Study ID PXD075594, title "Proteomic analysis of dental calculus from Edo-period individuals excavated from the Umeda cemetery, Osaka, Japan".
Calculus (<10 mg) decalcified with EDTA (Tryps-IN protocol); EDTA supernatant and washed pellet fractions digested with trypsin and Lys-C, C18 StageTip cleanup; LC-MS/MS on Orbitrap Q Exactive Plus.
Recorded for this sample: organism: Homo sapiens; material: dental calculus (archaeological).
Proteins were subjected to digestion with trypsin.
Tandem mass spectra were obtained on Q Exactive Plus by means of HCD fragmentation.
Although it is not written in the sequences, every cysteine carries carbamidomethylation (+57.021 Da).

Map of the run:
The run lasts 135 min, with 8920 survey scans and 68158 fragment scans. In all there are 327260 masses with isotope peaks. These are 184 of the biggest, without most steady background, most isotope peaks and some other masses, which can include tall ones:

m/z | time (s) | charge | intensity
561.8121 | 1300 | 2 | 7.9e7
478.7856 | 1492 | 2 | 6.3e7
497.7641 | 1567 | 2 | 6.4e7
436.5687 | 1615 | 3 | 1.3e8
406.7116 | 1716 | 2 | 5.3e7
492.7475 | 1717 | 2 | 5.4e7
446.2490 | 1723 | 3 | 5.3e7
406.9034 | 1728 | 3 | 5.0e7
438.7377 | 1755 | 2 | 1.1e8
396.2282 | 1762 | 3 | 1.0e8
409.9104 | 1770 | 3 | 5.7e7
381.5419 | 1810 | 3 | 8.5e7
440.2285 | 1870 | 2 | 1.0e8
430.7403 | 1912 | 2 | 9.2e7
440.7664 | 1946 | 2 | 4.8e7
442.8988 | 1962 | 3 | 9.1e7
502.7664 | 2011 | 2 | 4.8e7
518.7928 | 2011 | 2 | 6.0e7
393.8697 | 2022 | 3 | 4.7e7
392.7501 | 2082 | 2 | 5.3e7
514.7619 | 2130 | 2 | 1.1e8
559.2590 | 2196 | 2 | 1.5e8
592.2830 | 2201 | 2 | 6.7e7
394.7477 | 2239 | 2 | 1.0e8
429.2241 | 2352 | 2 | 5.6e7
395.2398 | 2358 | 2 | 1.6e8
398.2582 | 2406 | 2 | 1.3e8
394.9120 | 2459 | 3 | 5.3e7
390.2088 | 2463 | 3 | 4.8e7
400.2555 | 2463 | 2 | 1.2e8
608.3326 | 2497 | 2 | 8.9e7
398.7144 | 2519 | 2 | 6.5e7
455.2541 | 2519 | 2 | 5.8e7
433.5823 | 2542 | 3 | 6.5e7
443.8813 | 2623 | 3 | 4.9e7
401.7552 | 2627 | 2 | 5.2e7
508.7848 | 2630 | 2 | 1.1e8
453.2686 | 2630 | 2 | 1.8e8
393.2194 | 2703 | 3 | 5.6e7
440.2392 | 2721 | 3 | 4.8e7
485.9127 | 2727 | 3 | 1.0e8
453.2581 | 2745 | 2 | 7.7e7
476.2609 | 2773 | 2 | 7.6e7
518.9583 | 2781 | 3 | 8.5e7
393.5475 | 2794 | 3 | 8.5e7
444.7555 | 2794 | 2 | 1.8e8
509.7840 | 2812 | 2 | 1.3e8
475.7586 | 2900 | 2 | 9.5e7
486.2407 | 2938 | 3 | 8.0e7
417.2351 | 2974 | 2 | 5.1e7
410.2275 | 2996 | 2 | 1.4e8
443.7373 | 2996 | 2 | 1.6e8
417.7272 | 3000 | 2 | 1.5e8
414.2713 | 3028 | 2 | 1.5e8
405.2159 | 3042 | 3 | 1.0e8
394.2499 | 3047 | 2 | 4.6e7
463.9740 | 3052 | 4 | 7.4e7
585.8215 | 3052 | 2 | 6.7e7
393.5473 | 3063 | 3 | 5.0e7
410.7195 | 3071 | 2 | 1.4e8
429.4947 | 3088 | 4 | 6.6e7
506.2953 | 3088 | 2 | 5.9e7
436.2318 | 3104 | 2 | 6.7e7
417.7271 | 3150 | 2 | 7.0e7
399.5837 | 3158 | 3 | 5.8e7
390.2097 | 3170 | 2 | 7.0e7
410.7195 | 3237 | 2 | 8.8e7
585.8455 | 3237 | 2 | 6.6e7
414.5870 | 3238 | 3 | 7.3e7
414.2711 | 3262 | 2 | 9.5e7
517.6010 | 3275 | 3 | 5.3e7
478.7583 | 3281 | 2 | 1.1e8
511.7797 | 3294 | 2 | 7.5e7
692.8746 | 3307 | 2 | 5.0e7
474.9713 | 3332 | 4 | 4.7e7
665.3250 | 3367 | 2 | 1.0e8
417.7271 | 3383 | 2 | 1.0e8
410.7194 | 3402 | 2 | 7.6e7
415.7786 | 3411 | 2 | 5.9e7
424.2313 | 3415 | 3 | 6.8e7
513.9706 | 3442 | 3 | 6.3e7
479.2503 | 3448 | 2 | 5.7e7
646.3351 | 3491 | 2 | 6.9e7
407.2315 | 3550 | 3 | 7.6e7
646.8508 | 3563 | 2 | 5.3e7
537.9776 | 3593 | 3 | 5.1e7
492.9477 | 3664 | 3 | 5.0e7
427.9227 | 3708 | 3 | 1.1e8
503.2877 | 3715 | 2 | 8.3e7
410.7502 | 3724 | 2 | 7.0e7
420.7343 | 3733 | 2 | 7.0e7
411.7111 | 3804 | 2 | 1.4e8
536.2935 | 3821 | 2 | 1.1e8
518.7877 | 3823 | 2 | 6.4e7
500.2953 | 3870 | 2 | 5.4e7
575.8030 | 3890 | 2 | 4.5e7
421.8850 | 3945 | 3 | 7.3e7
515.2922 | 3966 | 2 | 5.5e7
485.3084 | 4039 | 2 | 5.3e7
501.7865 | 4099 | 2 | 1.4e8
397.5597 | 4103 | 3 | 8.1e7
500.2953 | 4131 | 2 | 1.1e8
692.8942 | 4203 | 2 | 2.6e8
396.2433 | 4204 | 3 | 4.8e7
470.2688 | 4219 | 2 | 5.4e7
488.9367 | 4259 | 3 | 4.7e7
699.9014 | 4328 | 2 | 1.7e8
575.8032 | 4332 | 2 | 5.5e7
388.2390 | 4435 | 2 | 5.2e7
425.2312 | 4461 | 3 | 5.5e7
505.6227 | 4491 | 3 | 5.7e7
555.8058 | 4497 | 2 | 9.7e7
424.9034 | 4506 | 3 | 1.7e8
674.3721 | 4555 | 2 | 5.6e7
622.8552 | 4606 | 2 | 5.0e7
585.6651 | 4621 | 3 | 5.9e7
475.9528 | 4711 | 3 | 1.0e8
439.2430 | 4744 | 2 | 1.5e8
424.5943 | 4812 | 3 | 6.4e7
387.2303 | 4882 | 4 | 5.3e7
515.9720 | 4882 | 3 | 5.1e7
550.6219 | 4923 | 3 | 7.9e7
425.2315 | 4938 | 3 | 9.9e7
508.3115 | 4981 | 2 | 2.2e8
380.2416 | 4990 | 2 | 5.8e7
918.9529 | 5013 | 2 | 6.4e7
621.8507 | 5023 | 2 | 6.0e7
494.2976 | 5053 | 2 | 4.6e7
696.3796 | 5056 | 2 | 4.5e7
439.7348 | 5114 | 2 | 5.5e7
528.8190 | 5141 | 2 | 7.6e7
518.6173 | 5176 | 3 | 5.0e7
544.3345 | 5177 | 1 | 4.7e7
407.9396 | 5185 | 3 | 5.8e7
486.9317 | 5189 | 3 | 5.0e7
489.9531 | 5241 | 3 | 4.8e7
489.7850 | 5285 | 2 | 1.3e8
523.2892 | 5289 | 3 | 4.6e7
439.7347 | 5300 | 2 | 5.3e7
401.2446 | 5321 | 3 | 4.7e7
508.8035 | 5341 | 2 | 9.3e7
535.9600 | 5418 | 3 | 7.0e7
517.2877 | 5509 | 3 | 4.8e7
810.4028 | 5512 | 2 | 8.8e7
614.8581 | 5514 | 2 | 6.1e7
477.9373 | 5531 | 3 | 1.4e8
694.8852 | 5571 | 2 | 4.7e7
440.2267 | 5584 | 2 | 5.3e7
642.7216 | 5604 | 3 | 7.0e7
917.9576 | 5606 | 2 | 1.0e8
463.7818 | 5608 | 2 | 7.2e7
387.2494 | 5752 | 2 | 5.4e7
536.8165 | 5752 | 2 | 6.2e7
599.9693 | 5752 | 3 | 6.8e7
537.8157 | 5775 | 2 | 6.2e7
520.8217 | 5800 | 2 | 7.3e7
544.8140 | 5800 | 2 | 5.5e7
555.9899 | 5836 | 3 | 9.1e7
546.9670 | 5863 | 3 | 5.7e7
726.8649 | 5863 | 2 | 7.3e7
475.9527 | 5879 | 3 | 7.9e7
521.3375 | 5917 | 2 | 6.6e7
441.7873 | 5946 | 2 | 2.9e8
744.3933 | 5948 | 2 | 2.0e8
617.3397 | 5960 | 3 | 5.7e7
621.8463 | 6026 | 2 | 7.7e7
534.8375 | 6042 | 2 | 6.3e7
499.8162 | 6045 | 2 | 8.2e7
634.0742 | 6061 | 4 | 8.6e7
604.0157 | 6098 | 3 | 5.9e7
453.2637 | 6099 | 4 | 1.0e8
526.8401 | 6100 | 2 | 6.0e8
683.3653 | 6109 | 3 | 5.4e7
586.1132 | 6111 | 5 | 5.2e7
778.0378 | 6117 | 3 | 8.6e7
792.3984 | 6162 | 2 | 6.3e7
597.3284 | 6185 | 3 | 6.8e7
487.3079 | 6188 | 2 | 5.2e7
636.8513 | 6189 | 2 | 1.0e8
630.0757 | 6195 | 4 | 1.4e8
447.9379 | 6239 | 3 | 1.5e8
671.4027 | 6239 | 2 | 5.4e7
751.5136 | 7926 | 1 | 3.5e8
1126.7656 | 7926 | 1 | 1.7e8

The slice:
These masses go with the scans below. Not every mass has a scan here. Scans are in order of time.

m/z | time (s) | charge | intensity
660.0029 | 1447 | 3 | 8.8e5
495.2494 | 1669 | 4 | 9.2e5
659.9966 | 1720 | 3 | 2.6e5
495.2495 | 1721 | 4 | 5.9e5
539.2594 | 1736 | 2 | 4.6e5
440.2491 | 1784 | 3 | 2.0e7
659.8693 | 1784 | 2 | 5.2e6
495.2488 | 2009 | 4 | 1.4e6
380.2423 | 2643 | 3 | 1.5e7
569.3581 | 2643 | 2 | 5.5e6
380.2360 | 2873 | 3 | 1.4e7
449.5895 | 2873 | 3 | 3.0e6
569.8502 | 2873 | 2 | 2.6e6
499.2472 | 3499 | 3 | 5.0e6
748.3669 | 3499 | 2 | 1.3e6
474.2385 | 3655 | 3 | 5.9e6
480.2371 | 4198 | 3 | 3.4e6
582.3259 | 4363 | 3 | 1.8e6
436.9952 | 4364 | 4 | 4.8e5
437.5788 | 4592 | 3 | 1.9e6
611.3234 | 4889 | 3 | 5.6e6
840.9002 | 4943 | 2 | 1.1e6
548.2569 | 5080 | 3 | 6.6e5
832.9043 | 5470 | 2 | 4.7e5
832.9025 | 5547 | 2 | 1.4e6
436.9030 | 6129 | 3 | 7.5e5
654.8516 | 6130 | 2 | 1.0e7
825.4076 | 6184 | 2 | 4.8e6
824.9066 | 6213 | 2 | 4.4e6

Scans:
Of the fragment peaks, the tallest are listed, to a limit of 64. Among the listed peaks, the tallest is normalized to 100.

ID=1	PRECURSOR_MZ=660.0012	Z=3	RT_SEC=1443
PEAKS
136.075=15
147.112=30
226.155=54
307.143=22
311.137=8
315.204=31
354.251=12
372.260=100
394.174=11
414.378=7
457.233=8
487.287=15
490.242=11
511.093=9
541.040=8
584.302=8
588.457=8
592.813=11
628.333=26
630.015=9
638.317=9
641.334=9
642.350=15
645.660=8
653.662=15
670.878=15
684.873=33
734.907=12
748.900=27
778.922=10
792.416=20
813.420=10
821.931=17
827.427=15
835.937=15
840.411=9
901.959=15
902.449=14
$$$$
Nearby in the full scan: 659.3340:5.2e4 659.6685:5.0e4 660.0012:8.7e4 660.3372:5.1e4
Match: AGNQRRTETVAAIQSSCK isolated at M+1, probability 0.90
Peak assignments:
- y1, 147.112
- y2, 307.143
- y3, 394.174
- b8 2+, 457.233
- b11 2+, 592.813
- b12 2+, 628.333
- b13 2+, 684.873
- b14 2+, 748.900
- b15 2+, 792.416
- b16 2+, 835.937
- b11-NH3 2+, 584.302
- b16-NH3 2+, 827.427
- prec-H2O 3+, 653.662

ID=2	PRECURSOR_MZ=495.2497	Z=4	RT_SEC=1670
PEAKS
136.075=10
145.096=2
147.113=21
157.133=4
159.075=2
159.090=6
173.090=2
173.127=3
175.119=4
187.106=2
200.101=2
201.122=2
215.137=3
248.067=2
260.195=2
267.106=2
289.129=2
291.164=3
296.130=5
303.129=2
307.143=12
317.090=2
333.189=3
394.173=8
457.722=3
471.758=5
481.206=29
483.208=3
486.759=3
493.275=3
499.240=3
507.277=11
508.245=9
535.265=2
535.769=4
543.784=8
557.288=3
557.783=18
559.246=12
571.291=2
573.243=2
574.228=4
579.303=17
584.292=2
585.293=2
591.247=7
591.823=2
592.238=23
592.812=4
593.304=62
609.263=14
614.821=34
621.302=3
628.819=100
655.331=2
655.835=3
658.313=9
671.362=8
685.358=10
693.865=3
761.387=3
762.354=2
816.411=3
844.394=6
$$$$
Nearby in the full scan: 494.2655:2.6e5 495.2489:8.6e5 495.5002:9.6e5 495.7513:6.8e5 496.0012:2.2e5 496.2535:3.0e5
Match: AGN(+0.98)QRRTETVAAIQSSCK, probability 0.55; or AGNQ(+0.98)RRTETVAAIQSSCK, probability 0.40
Peak assignments for the leading candidate:
- y1, 147.113
- y2, 307.143
- y3, 394.173
- y4, 481.206
- y5, 609.263
- b8 2+, 457.722
- b9 2+, 508.245
- b10 2+, 557.783
- b11 2+, 593.304
- b12 2+, 628.819
- b13 2+, 685.358
- y5-H2O, 591.247
- y5-NH3, 592.238
- y5-H2O 2+, 296.130
- b9-H2O 2+, 499.240
- b11-H2O 2+, 584.292
- int(TV-CO), 173.127
- int(TV), 201.122
- int(SC), 248.067
- int(QSS), 303.129

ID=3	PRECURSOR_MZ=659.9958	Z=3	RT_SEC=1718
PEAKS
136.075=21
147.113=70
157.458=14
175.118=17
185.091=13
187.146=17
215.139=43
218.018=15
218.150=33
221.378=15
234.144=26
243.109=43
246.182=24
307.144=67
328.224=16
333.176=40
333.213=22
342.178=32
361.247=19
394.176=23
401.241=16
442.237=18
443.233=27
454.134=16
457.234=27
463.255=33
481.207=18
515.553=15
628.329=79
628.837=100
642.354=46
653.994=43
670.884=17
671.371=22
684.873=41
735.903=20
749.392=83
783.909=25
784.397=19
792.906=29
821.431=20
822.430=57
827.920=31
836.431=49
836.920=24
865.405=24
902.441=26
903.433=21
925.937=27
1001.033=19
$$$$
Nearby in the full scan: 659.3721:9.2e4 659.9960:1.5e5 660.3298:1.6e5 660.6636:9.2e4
Match: AGNQRRTETVAAIQ(+0.98)SSCK, probability 0.99
Peak assignments:
- y1, 147.113
- y2, 307.144
- y3, 394.176
- y4, 481.207
- y8, 865.405
- b3, 243.109
- b8 2+, 457.234
- b12 2+, 628.329
- b13 2+, 684.873
- b14 2+, 749.392
- b15 2+, 792.906
- b16 2+, 836.431
- b15-H2O 2+, 783.909
- b15-NH3 2+, 784.397
- prec-H2O 3+, 653.994

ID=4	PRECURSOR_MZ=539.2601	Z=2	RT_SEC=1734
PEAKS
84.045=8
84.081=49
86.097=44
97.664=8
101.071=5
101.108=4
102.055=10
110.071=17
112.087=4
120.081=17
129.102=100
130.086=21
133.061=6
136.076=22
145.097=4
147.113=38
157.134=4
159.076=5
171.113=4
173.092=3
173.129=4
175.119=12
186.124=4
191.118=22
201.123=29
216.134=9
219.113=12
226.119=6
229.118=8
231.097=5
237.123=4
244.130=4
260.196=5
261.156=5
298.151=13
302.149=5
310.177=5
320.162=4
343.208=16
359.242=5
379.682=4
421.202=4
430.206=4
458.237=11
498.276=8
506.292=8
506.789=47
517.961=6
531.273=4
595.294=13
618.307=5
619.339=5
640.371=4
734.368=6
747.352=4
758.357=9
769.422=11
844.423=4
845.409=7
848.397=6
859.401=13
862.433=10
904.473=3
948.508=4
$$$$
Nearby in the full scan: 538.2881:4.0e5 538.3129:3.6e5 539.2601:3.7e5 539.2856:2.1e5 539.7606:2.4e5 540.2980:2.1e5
Match: AFTYHDAPR, probability 0.99
Peak assignments:
- y1, 175.119
- y3, 343.208
- y4, 458.237
- y5, 595.294
- y5 2+, 298.151
- y6, 758.357
- y6 2+, 379.682
- y7, 859.401
- y7 2+, 430.206
- b2, 219.113
- b3, 320.162
- y7-H2O 2+, 421.202
- b3-H2O, 302.149
- a2, 191.118
- immonium H, 110.071
- immonium R-NH3, 112.087
- immonium F, 120.081
- immonium Y, 136.076

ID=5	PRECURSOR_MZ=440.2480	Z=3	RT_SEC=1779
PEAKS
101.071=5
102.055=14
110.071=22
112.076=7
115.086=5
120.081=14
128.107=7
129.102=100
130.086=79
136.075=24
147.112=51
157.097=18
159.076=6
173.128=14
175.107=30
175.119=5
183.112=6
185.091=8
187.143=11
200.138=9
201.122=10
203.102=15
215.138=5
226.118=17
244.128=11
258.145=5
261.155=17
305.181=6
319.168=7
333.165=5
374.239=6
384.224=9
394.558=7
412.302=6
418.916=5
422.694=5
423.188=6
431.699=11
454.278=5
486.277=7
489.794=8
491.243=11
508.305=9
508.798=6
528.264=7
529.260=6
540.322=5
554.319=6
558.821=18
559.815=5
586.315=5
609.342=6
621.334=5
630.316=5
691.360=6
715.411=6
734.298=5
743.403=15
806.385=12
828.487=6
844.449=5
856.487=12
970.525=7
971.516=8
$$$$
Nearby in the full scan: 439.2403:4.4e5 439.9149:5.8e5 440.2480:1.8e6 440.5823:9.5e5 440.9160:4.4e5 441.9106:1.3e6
Match: VTLAKDTVGESAK, probability 0.90
Peak assignments:
- y1, 147.112
- y3, 305.181
- y5, 491.243
- y7, 691.360
- y8, 806.385
- b2, 201.122
- b8, 828.487
- y1-H2O, 129.102
- y1-NH3, 130.086
- y2-H2O, 200.138
- b2-H2O, 183.112
- a2, 173.128
- int(TVG), 258.145
- immonium E, 102.055

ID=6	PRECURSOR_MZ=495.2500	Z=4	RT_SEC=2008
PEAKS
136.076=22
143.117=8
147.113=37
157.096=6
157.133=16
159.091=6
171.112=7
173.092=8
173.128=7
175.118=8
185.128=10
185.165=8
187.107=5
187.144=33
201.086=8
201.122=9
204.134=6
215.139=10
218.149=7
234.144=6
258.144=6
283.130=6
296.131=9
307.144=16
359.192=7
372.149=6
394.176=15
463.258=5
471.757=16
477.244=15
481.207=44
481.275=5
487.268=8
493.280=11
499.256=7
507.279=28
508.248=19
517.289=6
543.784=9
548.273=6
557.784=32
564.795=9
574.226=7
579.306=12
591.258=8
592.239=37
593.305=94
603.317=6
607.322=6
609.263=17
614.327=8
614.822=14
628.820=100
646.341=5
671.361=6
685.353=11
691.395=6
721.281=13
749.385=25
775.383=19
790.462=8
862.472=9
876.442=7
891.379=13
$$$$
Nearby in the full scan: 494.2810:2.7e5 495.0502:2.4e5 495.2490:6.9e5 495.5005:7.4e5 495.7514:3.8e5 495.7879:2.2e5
Same neutral mass as scan 3, at another charge, but 5 min later. A modification may sit on another residue here, which would move the fragments between the two sites. Recurring here: that scan's b14 2+, y1, y2, y3 and y4.
Match: AGN(+0.98)QRRTETVAAIQSSCK, probability 0.55; or AGNQ(+0.98)RRTETVAAIQSSCK, probability 0.40
Peak assignments for the leading candidate:
- y1, 147.113
- y2, 307.144
- y3, 394.176
- y4, 481.207
- y5, 609.263
- b4, 372.149
- b9 2+, 508.248
- b10 2+, 557.784
- b11 2+, 593.305
- b12 2+, 628.820
- b13 2+, 685.353
- b14 2+, 749.385
- y5-H2O, 591.258
- y5-NH3, 592.239
- y5-H2O 2+, 296.131
- y7-H2O, 775.383
- int(VA-CO), 143.117
- int(AI-CO), 157.133
- int(VA), 171.112
- int(TV-CO), 173.128
- int(AI), 185.128
- int(TV), 201.122

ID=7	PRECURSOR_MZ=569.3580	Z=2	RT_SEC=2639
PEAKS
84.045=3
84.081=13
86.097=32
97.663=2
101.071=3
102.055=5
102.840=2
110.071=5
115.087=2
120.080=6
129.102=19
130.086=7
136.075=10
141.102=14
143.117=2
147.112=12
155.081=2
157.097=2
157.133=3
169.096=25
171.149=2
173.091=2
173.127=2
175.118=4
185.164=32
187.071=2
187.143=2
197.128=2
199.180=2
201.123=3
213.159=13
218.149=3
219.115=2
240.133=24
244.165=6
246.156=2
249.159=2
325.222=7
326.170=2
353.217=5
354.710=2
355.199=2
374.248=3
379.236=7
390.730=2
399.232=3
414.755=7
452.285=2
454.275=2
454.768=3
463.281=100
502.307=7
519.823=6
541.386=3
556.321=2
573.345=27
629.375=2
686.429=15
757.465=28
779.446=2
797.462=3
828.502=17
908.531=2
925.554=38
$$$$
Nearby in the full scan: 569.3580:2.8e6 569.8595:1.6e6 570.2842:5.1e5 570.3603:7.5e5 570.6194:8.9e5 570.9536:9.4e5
Match: VLPAAIAQRAK, probability 0.99
Peak assignments:
- y1, 147.112
- y2, 218.149
- y3, 374.248
- y4, 502.307
- y5, 573.345
- y6, 686.429
- y7, 757.465
- y7 2+, 379.236
- y8, 828.502
- y8 2+, 414.755
- y9, 925.554
- y9 2+, 463.281
- y10 2+, 519.823
- b2, 213.159
- b5, 452.285
- y1-H2O, 129.102
- y1-NH3, 130.086
- y2-NH3, 201.123
- y5-NH3, 556.321
- y9-NH3, 908.531
- y9-NH3 2+, 454.768
- a2, 185.164
- int(PA-CO), 141.102
- int(PA), 169.096
- int(PAA), 240.133
- int(LPAA), 353.217
- immonium Q-NH3, 84.045
- immonium K-NH3, 84.081
- immonium L/I, 86.097
- immonium Q, 101.071

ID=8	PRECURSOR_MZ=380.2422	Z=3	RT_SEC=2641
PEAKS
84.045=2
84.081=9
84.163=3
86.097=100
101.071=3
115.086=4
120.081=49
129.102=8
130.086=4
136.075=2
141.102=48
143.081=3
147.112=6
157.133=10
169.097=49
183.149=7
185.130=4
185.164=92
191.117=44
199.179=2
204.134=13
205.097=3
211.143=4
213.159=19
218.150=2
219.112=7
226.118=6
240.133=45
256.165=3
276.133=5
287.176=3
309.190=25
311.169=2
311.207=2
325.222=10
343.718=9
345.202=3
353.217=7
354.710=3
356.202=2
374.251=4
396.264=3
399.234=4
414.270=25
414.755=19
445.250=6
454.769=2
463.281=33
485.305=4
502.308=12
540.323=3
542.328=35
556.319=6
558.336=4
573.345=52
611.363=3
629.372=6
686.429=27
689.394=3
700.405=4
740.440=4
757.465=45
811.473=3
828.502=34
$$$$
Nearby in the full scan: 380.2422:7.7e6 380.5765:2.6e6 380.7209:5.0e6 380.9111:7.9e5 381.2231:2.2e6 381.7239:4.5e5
Match: VLPAAIAQRAK isolated at M+1, probability 0.99
Peak assignments:
- y1, 147.112
- y2, 218.150
- y3, 374.251
- y4, 502.308
- y5, 573.345
- y5 2+, 287.176
- y6, 686.429
- y6 2+, 343.718
- y7, 757.465
- y8, 828.502
- y8 2+, 414.755
- y9 2+, 463.281
- y9 3+, 309.190
- b2, 213.159
- y1-H2O, 129.102
- y1-NH3, 130.086
- y5-NH3, 556.319
- y7-NH3, 740.440
- y8-NH3, 811.473
- y9-NH3 2+, 454.769
- a2, 185.164
- int(AA-CO), 115.086
- int(PA-CO), 141.102
- int(AA), 143.081
- int(AI-CO), 157.133
- int(PA), 169.097
- int(LP-CO), 183.149
- int(AI), 185.130
- int(LP), 211.143
- int(PAA), 240.133
- int(AAI), 256.165
- int(LPAA), 353.217
- int(AQR), 356.202
- immonium Q-NH3, 84.045
- immonium K-NH3, 84.081
- immonium L/I, 86.097
- immonium Q, 101.071

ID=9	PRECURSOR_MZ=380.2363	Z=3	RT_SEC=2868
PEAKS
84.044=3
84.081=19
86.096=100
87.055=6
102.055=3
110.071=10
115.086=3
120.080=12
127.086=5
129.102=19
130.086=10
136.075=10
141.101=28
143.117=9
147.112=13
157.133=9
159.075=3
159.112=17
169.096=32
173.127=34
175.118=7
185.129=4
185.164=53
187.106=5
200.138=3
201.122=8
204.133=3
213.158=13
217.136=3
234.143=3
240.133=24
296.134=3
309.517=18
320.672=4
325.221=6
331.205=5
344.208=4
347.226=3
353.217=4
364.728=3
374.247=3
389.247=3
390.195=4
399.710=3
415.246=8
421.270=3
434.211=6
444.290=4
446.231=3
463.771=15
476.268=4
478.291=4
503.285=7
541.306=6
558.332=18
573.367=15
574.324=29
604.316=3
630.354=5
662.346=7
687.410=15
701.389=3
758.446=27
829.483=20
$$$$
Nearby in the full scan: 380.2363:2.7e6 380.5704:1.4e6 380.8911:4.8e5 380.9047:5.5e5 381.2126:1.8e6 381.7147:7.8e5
Against scan 7, the neutral mass is about 0.99 Da heavier. Recurring here: scan 7's b2, y1 and y3. Shifted by that mass: that scan's y4 to 503.285, y5 to 574.324, y6 to 687.410, y7 to 758.446, y8 to 829.483.
Match: VLPAAIAQ(+0.98)RAK, probability 0.99
Peak assignments:
- y1, 147.112
- y3, 374.247
- y4, 503.285
- y5, 574.324
- y6, 687.410
- y6 2+, 344.208
- y7, 758.446
- y8, 829.483
- y8 2+, 415.246
- y9 2+, 463.771
- y9 3+, 309.517
- b2, 213.158
- y1-H2O, 129.102
- y1-NH3, 130.086
- y2-H2O, 200.138
- y2-NH3, 201.122
- a2, 185.164
- int(PA-CO), 141.101
- int(AI-CO), 157.133
- int(PA), 169.096
- int(AI), 185.129
- int(PAA), 240.133
- int(LPAA), 353.217
- immonium K-NH3, 84.081
- immonium L/I, 86.096

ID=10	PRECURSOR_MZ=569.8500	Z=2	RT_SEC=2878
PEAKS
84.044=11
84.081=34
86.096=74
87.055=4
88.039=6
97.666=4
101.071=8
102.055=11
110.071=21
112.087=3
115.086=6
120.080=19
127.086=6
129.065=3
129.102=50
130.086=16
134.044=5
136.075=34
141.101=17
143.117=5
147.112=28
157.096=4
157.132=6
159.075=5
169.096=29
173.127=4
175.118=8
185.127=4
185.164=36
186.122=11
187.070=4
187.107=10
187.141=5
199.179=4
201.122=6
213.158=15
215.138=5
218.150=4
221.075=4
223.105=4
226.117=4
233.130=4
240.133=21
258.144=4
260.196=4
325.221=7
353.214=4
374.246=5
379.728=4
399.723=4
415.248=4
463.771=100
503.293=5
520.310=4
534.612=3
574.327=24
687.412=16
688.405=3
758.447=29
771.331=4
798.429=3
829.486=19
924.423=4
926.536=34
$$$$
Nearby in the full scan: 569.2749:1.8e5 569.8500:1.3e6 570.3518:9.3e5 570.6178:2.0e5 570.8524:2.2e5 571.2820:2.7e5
Same neutral mass as scan 9, in a different charge state and at about the same time. Recurring here: that scan's y3, y4, y5, y6, y7, y8, y8 2+ and y9 2+.
Match: VLPAAIAQ(+0.98)RAK, probability 0.99
Peak assignments:
- y1, 147.112
- y2, 218.150
- y3, 374.246
- y4, 503.293
- y5, 574.327
- y6, 687.412
- y7, 758.447
- y7 2+, 379.728
- y8, 829.486
- y8 2+, 415.248
- y9, 926.536
- y9 2+, 463.771
- y10 2+, 520.310
- b2, 213.158
- y1-H2O, 129.102
- y1-NH3, 130.086
- y2-NH3, 201.122
- a2, 185.164
- int(PA-CO), 141.101
- int(AI-CO), 157.132
- int(PA), 169.096
- int(AI), 185.127
- int(PAA), 240.133
- int(LPAA), 353.214
- immonium K-NH3, 84.081
- immonium L/I, 86.096
- immonium R-NH3, 112.087

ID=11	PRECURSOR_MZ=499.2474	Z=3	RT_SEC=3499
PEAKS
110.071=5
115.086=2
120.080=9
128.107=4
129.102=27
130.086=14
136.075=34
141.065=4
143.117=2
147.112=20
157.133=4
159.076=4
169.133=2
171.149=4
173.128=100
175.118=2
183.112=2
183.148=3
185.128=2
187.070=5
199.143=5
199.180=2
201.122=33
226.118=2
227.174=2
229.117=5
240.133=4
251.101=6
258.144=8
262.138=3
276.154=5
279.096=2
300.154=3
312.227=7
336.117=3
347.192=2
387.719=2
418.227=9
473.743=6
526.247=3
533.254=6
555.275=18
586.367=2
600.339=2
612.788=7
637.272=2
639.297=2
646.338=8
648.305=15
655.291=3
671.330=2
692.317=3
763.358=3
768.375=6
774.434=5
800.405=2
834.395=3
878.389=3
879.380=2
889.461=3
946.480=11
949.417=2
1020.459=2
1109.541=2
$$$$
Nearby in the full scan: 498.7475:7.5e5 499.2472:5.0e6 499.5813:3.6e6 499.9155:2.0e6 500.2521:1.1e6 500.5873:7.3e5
Match: SLADYGDKLDAAEK, probability 0.99
Peak assignments:
- y1, 147.112
- y2, 276.154
- y3, 347.192
- y4, 418.227
- y5, 533.254
- y6, 646.338
- y7, 774.434
- y7 2+, 387.719
- y8, 889.461
- y9, 946.480
- y9 2+, 473.743
- y10, 1109.541
- y10 2+, 555.275
- y11 2+, 612.788
- y12 2+, 648.305
- b2, 201.122
- y1-H2O, 129.102
- y1-NH3, 130.086
- y2-H2O, 258.144
- y12-H2O 2+, 639.297
- b2-H2O, 183.112
- a2, 173.128
- int(LA-CO), 157.133
- int(AD-CO), 159.076
- int(LA), 185.128
- int(AD), 187.070
- int(LD), 229.117
- int(DY-CO), 251.101
- int(DY), 279.096
- int(LAD), 300.154
- int(DYG), 336.117
- immonium Y, 136.075

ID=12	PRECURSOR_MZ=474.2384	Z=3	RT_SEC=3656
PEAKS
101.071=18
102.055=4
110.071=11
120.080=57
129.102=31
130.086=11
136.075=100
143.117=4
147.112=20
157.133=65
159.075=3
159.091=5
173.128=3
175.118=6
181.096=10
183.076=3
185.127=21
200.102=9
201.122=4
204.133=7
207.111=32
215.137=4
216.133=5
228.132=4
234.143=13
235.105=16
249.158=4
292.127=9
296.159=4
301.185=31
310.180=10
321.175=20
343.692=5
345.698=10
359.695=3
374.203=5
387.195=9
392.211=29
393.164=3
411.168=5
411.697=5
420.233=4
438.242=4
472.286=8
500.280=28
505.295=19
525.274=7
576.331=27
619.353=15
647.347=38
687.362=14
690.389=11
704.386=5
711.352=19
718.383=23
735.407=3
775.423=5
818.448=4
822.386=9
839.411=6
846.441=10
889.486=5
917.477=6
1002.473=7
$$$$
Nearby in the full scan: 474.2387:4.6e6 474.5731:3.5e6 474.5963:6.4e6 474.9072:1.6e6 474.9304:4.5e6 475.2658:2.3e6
Match: ALYAYQWSHPGK, probability 0.99
Peak assignments:
- y1, 147.112
- y2, 204.133
- y3, 301.185
- y4, 438.242
- y5, 525.274
- y6, 711.352
- y7, 839.411
- y8, 1002.473
- b2, 185.127
- y1-H2O, 129.102
- y1-NH3, 130.086
- y4-H2O, 420.233
- y7-NH3, 822.386
- y7-NH3 2+, 411.697
- a2, 157.133
- immonium Q, 101.071
- immonium H, 110.071
- immonium Y, 136.075
- immonium W, 159.091
Probably mixed in: TRELFAQAIASSK, 3+, precursor 474.60. Ions: y2 234.143, y3 321.175, b3 387.195, y4 392.211, b4 500.280, y5 505.295, y6 576.331, b5 647.347, y7 704.386, b6 718.383, y8 775.423, b7 846.441, b8 917.477

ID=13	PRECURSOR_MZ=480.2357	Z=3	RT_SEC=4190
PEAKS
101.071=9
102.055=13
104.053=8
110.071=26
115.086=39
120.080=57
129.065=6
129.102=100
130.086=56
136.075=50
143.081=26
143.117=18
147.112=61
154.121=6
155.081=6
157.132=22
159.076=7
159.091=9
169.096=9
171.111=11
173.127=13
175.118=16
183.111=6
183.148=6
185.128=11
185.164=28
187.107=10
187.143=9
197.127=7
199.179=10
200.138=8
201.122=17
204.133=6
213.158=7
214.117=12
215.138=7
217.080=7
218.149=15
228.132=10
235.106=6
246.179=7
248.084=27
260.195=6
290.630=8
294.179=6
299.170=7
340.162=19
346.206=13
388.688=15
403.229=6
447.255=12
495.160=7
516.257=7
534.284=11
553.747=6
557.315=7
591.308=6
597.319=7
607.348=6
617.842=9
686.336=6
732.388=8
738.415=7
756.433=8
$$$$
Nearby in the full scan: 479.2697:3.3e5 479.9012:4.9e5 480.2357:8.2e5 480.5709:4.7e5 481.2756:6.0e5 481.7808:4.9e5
Match: no confident match

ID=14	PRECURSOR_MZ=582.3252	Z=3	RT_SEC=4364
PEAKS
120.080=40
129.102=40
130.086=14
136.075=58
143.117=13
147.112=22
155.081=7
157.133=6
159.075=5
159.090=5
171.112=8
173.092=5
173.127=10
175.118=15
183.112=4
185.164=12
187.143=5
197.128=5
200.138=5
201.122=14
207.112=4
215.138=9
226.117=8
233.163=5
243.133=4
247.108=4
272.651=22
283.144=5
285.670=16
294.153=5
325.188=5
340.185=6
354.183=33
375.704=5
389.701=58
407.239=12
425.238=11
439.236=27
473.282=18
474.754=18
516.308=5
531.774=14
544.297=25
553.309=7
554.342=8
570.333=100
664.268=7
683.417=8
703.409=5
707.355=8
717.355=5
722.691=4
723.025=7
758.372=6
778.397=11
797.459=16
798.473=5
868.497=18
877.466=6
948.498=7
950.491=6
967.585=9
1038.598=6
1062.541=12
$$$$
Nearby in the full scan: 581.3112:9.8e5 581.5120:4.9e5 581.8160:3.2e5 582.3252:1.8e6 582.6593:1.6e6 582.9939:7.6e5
Match: HGVLHYAVANIPGAVAR, probability 0.99
Peak assignments:
- y1, 175.118
- y5, 473.282
- y6, 570.333
- y6 2+, 285.670
- y7, 683.417
- y8, 797.459
- y9, 868.497
- y11, 1038.598
- b3, 294.153
- b4, 407.239
- b5, 544.297
- b5 2+, 272.651
- b6, 707.355
- b6 2+, 354.183
- b7, 778.397
- b7 2+, 389.701
- b8, 877.466
- b8 2+, 439.236
- b9, 948.498
- b9 2+, 474.754
- b10, 1062.541
- b10 2+, 531.774
- y6-NH3, 553.309
- int(AV-CO), 143.117
- int(PG), 155.081
- int(AV), 171.112
- int(PGA), 226.117
- int(NIP), 325.188
- immonium Y, 136.075

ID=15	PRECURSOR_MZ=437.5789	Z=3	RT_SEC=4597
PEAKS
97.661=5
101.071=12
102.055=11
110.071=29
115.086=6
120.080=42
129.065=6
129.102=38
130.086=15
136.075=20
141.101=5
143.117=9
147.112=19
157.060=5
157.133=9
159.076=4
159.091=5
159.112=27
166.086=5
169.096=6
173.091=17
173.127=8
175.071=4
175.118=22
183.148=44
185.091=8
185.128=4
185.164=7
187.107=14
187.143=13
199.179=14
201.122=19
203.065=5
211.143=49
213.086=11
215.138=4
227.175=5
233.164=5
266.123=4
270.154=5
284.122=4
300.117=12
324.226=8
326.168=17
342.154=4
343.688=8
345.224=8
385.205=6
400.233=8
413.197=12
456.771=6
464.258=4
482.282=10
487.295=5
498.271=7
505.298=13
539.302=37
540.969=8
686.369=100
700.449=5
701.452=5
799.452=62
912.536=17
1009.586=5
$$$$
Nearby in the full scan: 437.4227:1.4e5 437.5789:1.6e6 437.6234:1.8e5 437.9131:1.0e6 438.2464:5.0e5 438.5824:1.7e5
Match: VSDPIIFGHAVR, probability 0.50; or VSDPLIFGHAVR, probability 0.50
Peak assignments for the leading candidate:
- y1, 175.118
- y3, 345.224
- y4, 482.282
- y5, 539.302
- y5 2+, 270.154
- y6, 686.369
- y6 2+, 343.688
- y7, 799.452
- y7 2+, 400.233
- y8, 912.536
- y8 2+, 456.771
- y9, 1009.586
- y9 2+, 505.298
- b2, 187.107
- b2-H2O, 169.096
- b3-H2O, 284.122
- a2, 159.112
- int(SD-CO), 175.071
- int(PI-CO), 183.148
- int(DP-CO), 185.091
- int(II-CO), 199.179
- int(SD), 203.065
- int(PI), 211.143
- int(DP), 213.086
- int(II), 227.175
- int(GHA), 266.123
- int(SDP), 300.117
- int(PII), 324.226
- int(DPI), 326.168
- int(FGH), 342.154
- int(SDPI), 413.197
- immonium H, 110.071
- immonium F, 120.080

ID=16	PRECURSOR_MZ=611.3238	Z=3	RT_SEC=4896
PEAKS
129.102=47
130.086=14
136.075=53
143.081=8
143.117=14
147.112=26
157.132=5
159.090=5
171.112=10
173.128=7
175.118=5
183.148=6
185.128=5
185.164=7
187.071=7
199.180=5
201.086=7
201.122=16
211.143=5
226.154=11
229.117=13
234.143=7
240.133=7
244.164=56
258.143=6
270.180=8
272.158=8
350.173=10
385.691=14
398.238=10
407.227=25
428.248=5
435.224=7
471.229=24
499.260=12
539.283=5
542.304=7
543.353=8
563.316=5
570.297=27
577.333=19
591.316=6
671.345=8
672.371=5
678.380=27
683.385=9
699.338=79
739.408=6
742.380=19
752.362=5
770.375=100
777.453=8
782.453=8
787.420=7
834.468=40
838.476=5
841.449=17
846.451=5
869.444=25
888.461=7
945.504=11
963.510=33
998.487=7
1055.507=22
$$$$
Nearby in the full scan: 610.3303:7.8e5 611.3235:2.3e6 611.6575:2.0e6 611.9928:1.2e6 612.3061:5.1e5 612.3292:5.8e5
Match: RAGGEVEAVEGVTGLYPK, probability 0.99
Peak assignments:
- y1, 147.112
- y2, 244.164
- y3, 407.227
- y5, 577.333
- y6, 678.380
- y7, 777.453
- y8, 834.468
- y9, 963.510
- b5, 471.229
- b6, 570.297
- b7, 699.338
- b7 2+, 350.173
- b8, 770.375
- b8 2+, 385.691
- b9, 869.444
- b9 2+, 435.224
- b10, 998.487
- b11, 1055.507
- y1-H2O, 129.102
- y1-NH3, 130.086
- y2-H2O, 226.154
- y9-H2O, 945.504
- b8-H2O, 752.362
- a6, 542.304
- a7, 671.345
- a8, 742.380
- a9, 841.449
- int(AV-CO), 143.117
- int(AV), 171.112
- int(VT-CO), 173.128
- int(GE), 187.071
- int(EA), 201.086
- int(VT), 201.122
- int(EV), 229.117
- int(GVT-H2O), 240.133
- int(GVT), 258.143
- int(TGL), 272.158
- immonium Y, 136.075
Probably mixed in: AADGRVLVYTDEPLVSK, 3+, precursor 611.66. Ions: b2 143.081, y2 234.143, b7 683.385, b8 782.453, y7 787.420, y8 888.461

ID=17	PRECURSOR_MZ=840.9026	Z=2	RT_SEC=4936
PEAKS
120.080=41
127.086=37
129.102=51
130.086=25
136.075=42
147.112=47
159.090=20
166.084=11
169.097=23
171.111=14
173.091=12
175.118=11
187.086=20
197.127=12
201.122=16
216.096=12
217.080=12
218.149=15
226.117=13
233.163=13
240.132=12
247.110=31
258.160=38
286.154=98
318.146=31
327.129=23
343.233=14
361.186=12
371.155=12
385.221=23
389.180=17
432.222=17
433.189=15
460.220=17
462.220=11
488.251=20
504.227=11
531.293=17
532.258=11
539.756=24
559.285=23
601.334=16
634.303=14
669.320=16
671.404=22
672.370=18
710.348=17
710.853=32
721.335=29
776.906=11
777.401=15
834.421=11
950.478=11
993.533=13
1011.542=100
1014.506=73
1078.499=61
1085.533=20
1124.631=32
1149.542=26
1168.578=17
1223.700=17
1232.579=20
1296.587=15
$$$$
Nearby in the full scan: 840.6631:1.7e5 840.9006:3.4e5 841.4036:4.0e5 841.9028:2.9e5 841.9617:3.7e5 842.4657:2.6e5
Match: VWVM(+15.99)APM(+15.99)ISTADEAK, probability 0.99
Peak assignments:
- y1, 147.112
- y2, 218.149
- y4, 462.220
- y6, 634.303
- y7, 721.335
- y8, 834.421
- y10, 1078.499
- y10 2+, 539.756
- y11, 1149.542
- y12, 1296.587
- b2, 286.154
- b3, 385.221
- b4, 532.258
- y1-H2O, 129.102
- y1-NH3, 130.086
- y2-NH3, 201.122
- y10-CH4SO, 1014.506
- y12-CH4SO, 1232.579
- a2, 258.160
- int(VM(+15.99)A), 318.146
- int(WVM(+15.99)), 433.189
- int(WVM(+15.99)A), 504.227
- immonium W, 159.090

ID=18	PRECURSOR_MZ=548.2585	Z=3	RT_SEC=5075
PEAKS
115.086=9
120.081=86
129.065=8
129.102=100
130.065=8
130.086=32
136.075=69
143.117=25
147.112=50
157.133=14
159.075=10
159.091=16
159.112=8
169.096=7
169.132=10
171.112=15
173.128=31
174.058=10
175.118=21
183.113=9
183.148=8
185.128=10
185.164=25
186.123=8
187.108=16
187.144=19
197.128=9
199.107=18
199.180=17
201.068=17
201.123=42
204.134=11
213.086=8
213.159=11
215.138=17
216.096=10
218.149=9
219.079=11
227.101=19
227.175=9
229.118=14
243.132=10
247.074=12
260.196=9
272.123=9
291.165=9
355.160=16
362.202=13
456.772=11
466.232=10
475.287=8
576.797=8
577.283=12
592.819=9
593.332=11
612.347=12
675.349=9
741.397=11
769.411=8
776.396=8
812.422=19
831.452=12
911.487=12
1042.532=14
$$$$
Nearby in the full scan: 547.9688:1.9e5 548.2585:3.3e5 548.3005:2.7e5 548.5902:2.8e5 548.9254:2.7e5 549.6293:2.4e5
Match: MDPEQMVAEHIASGK, probability 0.99
Peak assignments:
- y1, 147.112
- y2, 204.134
- y3, 291.165
- y4, 362.202
- y5, 475.287
- y6, 612.347
- y8, 812.422
- y9, 911.487
- y10, 1042.532
- y13 3+, 466.232
- b2, 247.074
- y1-H2O, 129.102
- y1-NH3, 130.086
- y2-H2O, 186.123
- y2-NH3, 187.108
- y11-H2O 2+, 576.797
- y11-NH3 2+, 577.283
- a2, 219.079
- int(ASG), 216.096
- int(PEQ), 355.160

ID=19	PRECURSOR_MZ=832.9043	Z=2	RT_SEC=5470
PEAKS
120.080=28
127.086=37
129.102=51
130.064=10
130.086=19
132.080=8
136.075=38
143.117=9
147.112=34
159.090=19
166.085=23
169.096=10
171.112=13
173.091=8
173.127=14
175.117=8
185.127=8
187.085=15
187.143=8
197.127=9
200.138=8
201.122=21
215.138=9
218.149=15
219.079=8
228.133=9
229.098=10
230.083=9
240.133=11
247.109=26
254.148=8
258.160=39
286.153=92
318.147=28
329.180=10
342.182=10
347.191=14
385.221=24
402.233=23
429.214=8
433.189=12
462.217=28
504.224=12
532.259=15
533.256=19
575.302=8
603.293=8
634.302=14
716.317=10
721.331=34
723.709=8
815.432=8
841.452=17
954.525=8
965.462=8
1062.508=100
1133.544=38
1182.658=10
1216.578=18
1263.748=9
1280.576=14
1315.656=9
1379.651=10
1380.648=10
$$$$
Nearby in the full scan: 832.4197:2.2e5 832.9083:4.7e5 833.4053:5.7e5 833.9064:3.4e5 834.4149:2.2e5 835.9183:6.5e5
Against scan 17, this peptide measures about 16.00 Da lighter. Recurring here: scan 17's b2, b3, b4, y1, y2, y4, y6 and y7. Shifted by that mass: that scan's y10 to 1062.508, y11 to 1133.544, y12 to 1280.576.
Match: VWVM(+15.99)APMISTADEAK, probability 0.99
Peak assignments:
- y1, 147.112
- y2, 218.149
- y3, 347.191
- y4, 462.217
- y5, 533.256
- y6, 634.302
- y7, 721.331
- y9, 965.462
- y10, 1062.508
- y11, 1133.544
- y12, 1280.576
- y13, 1379.651
- b2, 286.153
- b3, 385.221
- b4, 532.259
- b5, 603.293
- y1-H2O, 129.102
- y1-NH3, 130.086
- y2-H2O, 200.138
- y2-NH3, 201.122
- y3-H2O, 329.180
- y12-CH4SO, 1216.578
- y13-CH4SO, 1315.656
- a2, 258.160
- a5, 575.302
- int(AP), 169.096
- int(TA), 173.091
- int(M(+15.99)A), 219.079
- int(PM), 229.098
- int(VM(+15.99)), 247.109
- int(VM(+15.99)A), 318.147
- int(PMI), 342.182
- int(PMIS), 429.214
- int(WVM(+15.99)), 433.189
- int(WVM(+15.99)A), 504.224
- immonium W, 159.090
- y13 iso1, 1380.648

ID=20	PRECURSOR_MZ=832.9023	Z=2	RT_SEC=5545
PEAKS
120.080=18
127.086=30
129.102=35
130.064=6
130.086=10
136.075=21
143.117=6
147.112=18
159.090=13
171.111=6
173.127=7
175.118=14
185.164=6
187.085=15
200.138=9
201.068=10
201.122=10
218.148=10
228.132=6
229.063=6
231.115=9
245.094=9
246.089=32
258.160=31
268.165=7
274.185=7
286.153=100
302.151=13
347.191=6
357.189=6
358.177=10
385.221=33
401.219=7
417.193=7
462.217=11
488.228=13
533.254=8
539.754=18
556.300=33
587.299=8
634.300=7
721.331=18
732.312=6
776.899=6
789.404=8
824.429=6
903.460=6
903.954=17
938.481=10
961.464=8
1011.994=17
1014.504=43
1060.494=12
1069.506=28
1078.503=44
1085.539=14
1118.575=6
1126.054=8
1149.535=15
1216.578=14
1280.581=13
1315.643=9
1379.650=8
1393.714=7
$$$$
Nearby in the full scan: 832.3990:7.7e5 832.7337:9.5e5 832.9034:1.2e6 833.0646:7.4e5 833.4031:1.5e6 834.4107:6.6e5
Same precursor as scan 19. A modification may sit on another residue here, which would move the fragments between the two sites. Shared peaks include scan 19's y2, y3, y4, y5, y6, y7, y12 and y13.
Match: VWVMAPM(+15.99)ISTADEAK, probability 0.99
Peak assignments:
- y1, 147.112
- y2, 218.148
- y3, 347.191
- y4, 462.217
- y5, 533.254
- y6, 634.300
- y7, 721.331
- y10, 1078.503
- y10 2+, 539.754
- y11, 1149.535
- y12, 1280.581
- y13, 1379.650
- b2, 286.153
- b3, 385.221
- b5, 587.299
- y1-H2O, 129.102
- y1-NH3, 130.086
- y2-H2O, 200.138
- y2-NH3, 201.122
- y10-CH4SO, 1014.504
- y10-H2O, 1060.494
- y11-CH4SO, 1085.539
- y12-CH4SO, 1216.578
- y13-CH4SO, 1315.643
- a2, 258.160
- int(VM), 231.115
- int(PM(+15.99)), 245.094
- int(VMA), 302.151
- int(PM(+15.99)I), 358.177
- int(WVM), 417.193
- int(WVMA), 488.228
- immonium W, 159.090

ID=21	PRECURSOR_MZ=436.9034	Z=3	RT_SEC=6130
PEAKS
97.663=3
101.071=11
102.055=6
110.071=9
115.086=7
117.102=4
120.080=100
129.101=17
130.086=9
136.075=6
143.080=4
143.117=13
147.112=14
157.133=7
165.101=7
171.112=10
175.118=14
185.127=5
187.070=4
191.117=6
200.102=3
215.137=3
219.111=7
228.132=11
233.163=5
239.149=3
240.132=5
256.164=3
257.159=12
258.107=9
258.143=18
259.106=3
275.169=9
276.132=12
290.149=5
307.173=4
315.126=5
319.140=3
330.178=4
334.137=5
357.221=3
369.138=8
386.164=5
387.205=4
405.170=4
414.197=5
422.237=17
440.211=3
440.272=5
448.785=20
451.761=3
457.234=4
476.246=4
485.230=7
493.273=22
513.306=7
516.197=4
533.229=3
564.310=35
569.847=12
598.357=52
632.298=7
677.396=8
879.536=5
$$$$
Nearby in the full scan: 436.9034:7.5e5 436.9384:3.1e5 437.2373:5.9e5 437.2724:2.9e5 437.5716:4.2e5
Match: VQADAFLAAFQK, probability 0.99
Peak assignments:
- y1, 147.112
- y2, 275.169
- y3, 422.237
- y4, 493.273
- y5, 564.310
- y6, 677.396
- b2, 228.132
- b4, 414.197
- b5, 485.230
- b6, 632.298
- y1-H2O, 129.101
- y1-NH3, 130.086
- y2-H2O, 257.159
- y2-NH3, 258.143
- y4-NH3, 476.246
- a5, 457.234
- int(AA-CO), 115.086
- int(AA), 143.080
- int(LA-CO), 157.133
- int(LA), 185.127
- int(AD), 187.070
- int(AF-CO), 191.117
- int(QA), 200.102
- int(AF), 219.111
- int(LAA), 256.164
- int(ADA), 258.107
- int(FQ), 276.132
- int(AAF), 290.149
- int(QAD), 315.126
- int(DAF), 334.137
- int(QADA), 386.164
- immonium Q, 101.071
- immonium F, 120.080

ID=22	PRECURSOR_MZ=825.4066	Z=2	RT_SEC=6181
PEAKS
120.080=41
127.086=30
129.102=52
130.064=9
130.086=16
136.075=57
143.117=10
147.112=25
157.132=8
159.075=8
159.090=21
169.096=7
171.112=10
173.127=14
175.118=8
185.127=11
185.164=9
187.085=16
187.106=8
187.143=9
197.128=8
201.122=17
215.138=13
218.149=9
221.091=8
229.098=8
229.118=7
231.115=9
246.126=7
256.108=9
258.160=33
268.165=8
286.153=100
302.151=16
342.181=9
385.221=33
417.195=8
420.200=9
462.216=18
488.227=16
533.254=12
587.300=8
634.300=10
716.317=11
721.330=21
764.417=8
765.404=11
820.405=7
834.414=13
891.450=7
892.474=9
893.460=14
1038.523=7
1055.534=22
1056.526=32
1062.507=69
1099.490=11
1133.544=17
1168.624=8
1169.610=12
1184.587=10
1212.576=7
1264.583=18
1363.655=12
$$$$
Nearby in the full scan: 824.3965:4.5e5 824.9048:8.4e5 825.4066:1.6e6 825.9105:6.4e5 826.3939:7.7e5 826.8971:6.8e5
Match: VWVMAPMISTADEAK isolated at M+1, probability 0.99
Peak assignments:
- y1, 147.112
- y2, 218.149
- y4, 462.216
- y5, 533.254
- y6, 634.300
- y7, 721.330
- y8, 834.414
- y10, 1062.507
- y11, 1133.544
- y12, 1264.583
- y13, 1363.655
- b2, 286.153
- b3, 385.221
- b5, 587.300
- y1-H2O, 129.102
- y1-NH3, 130.086
- y2-NH3, 201.122
- a2, 258.160
- int(AP), 169.096
- int(PM), 229.098
- int(VM), 231.115
- int(VMA), 302.151
- int(PMI), 342.181
- int(WVM), 417.195
- int(WVMA), 488.227
- immonium W, 159.090

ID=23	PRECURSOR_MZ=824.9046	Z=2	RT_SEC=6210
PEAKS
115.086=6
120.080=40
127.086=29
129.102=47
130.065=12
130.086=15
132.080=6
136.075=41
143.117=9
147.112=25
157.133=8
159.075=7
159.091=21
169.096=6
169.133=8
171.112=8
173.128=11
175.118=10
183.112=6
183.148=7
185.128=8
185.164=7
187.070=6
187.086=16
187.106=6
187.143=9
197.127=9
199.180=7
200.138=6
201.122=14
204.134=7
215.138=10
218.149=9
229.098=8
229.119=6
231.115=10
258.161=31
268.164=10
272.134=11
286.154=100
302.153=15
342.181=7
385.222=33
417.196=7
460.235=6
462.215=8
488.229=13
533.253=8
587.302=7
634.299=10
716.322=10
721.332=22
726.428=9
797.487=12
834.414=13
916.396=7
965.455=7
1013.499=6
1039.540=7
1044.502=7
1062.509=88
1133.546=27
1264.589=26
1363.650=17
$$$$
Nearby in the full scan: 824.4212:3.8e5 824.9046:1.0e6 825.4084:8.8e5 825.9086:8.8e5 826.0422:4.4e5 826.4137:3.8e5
Relative to scan 20, this peptide measures about 16.00 Da lighter. Shared peaks include that scan's b3, b5, y1, y2, y4, y5, y6 and y7. Moved by the same mass: scan 20's y10 to 1062.509, y11 to 1133.546, y12 to 1264.589, y13 to 1363.650.
Match: VWVMAPMISTADEAK, probability 0.99
Peak assignments:
- y1, 147.112
- y2, 218.149
- y4, 462.215
- y5, 533.253
- y6, 634.299
- y7, 721.332
- y8, 834.414
- y9, 965.455
- y10, 1062.509
- y11, 1133.546
- y12, 1264.589
- y13, 1363.650
- b2, 286.154
- b3, 385.222
- b5, 587.302
- y1-H2O, 129.102
- y1-NH3, 130.086
- y2-H2O, 200.138
- y2-NH3, 201.122
- y10-H2O, 1044.502
- a2, 258.161
- int(AD-CO), 159.075
- int(AP), 169.096
- int(AD), 187.070
- int(PM), 229.098
- int(VM), 231.115
- int(VMA), 302.153
- int(PMI), 342.181
- int(WVM), 417.196
- int(WVMA), 488.229
- immonium W, 159.091

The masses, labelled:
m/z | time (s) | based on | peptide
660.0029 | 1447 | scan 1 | AGNQRRTETVAAIQSSCK isolated at M+1
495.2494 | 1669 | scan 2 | AGN(+0.98)QRRTETVAAIQSSCK (site uncertain)
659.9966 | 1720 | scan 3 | AGNQRRTETVAAIQ(+0.98)SSCK
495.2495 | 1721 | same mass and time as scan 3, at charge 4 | AGNQRRTETVAAIQ(+0.98)SSCK
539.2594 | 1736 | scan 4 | AFTYHDAPR
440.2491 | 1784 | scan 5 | VTLAKDTVGESAK
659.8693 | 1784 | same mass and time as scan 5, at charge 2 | VTLAKDTVGESAK
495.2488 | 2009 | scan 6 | AGN(+0.98)QRRTETVAAIQSSCK (site uncertain)
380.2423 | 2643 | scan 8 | VLPAAIAQRAK isolated at M+1
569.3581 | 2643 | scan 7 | VLPAAIAQRAK
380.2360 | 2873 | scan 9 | VLPAAIAQ(+0.98)RAK
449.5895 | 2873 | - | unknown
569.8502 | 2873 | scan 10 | VLPAAIAQ(+0.98)RAK
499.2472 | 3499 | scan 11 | SLADYGDKLDAAEK
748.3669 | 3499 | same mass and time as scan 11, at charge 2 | SLADYGDKLDAAEK
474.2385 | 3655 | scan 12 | ALYAYQWSHPGK
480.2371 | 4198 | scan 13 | unknown
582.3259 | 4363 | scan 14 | HGVLHYAVANIPGAVAR
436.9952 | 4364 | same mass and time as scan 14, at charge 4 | HGVLHYAVANIPGAVAR
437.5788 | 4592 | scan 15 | VSDPIIFGHAVR (I or L uncertain)
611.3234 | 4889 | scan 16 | RAGGEVEAVEGVTGLYPK
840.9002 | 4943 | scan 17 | VWVM(+15.99)APM(+15.99)ISTADEAK
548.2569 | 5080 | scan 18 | MDPEQMVAEHIASGK
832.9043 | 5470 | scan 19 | VWVM(+15.99)APMISTADEAK
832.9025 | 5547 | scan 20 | VWVMAPM(+15.99)ISTADEAK
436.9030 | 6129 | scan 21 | VQADAFLAAFQK
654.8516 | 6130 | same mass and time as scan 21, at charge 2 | VQADAFLAAFQK
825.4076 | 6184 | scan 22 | VWVMAPMISTADEAK isolated at M+1
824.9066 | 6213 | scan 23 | VWVMAPMISTADEAK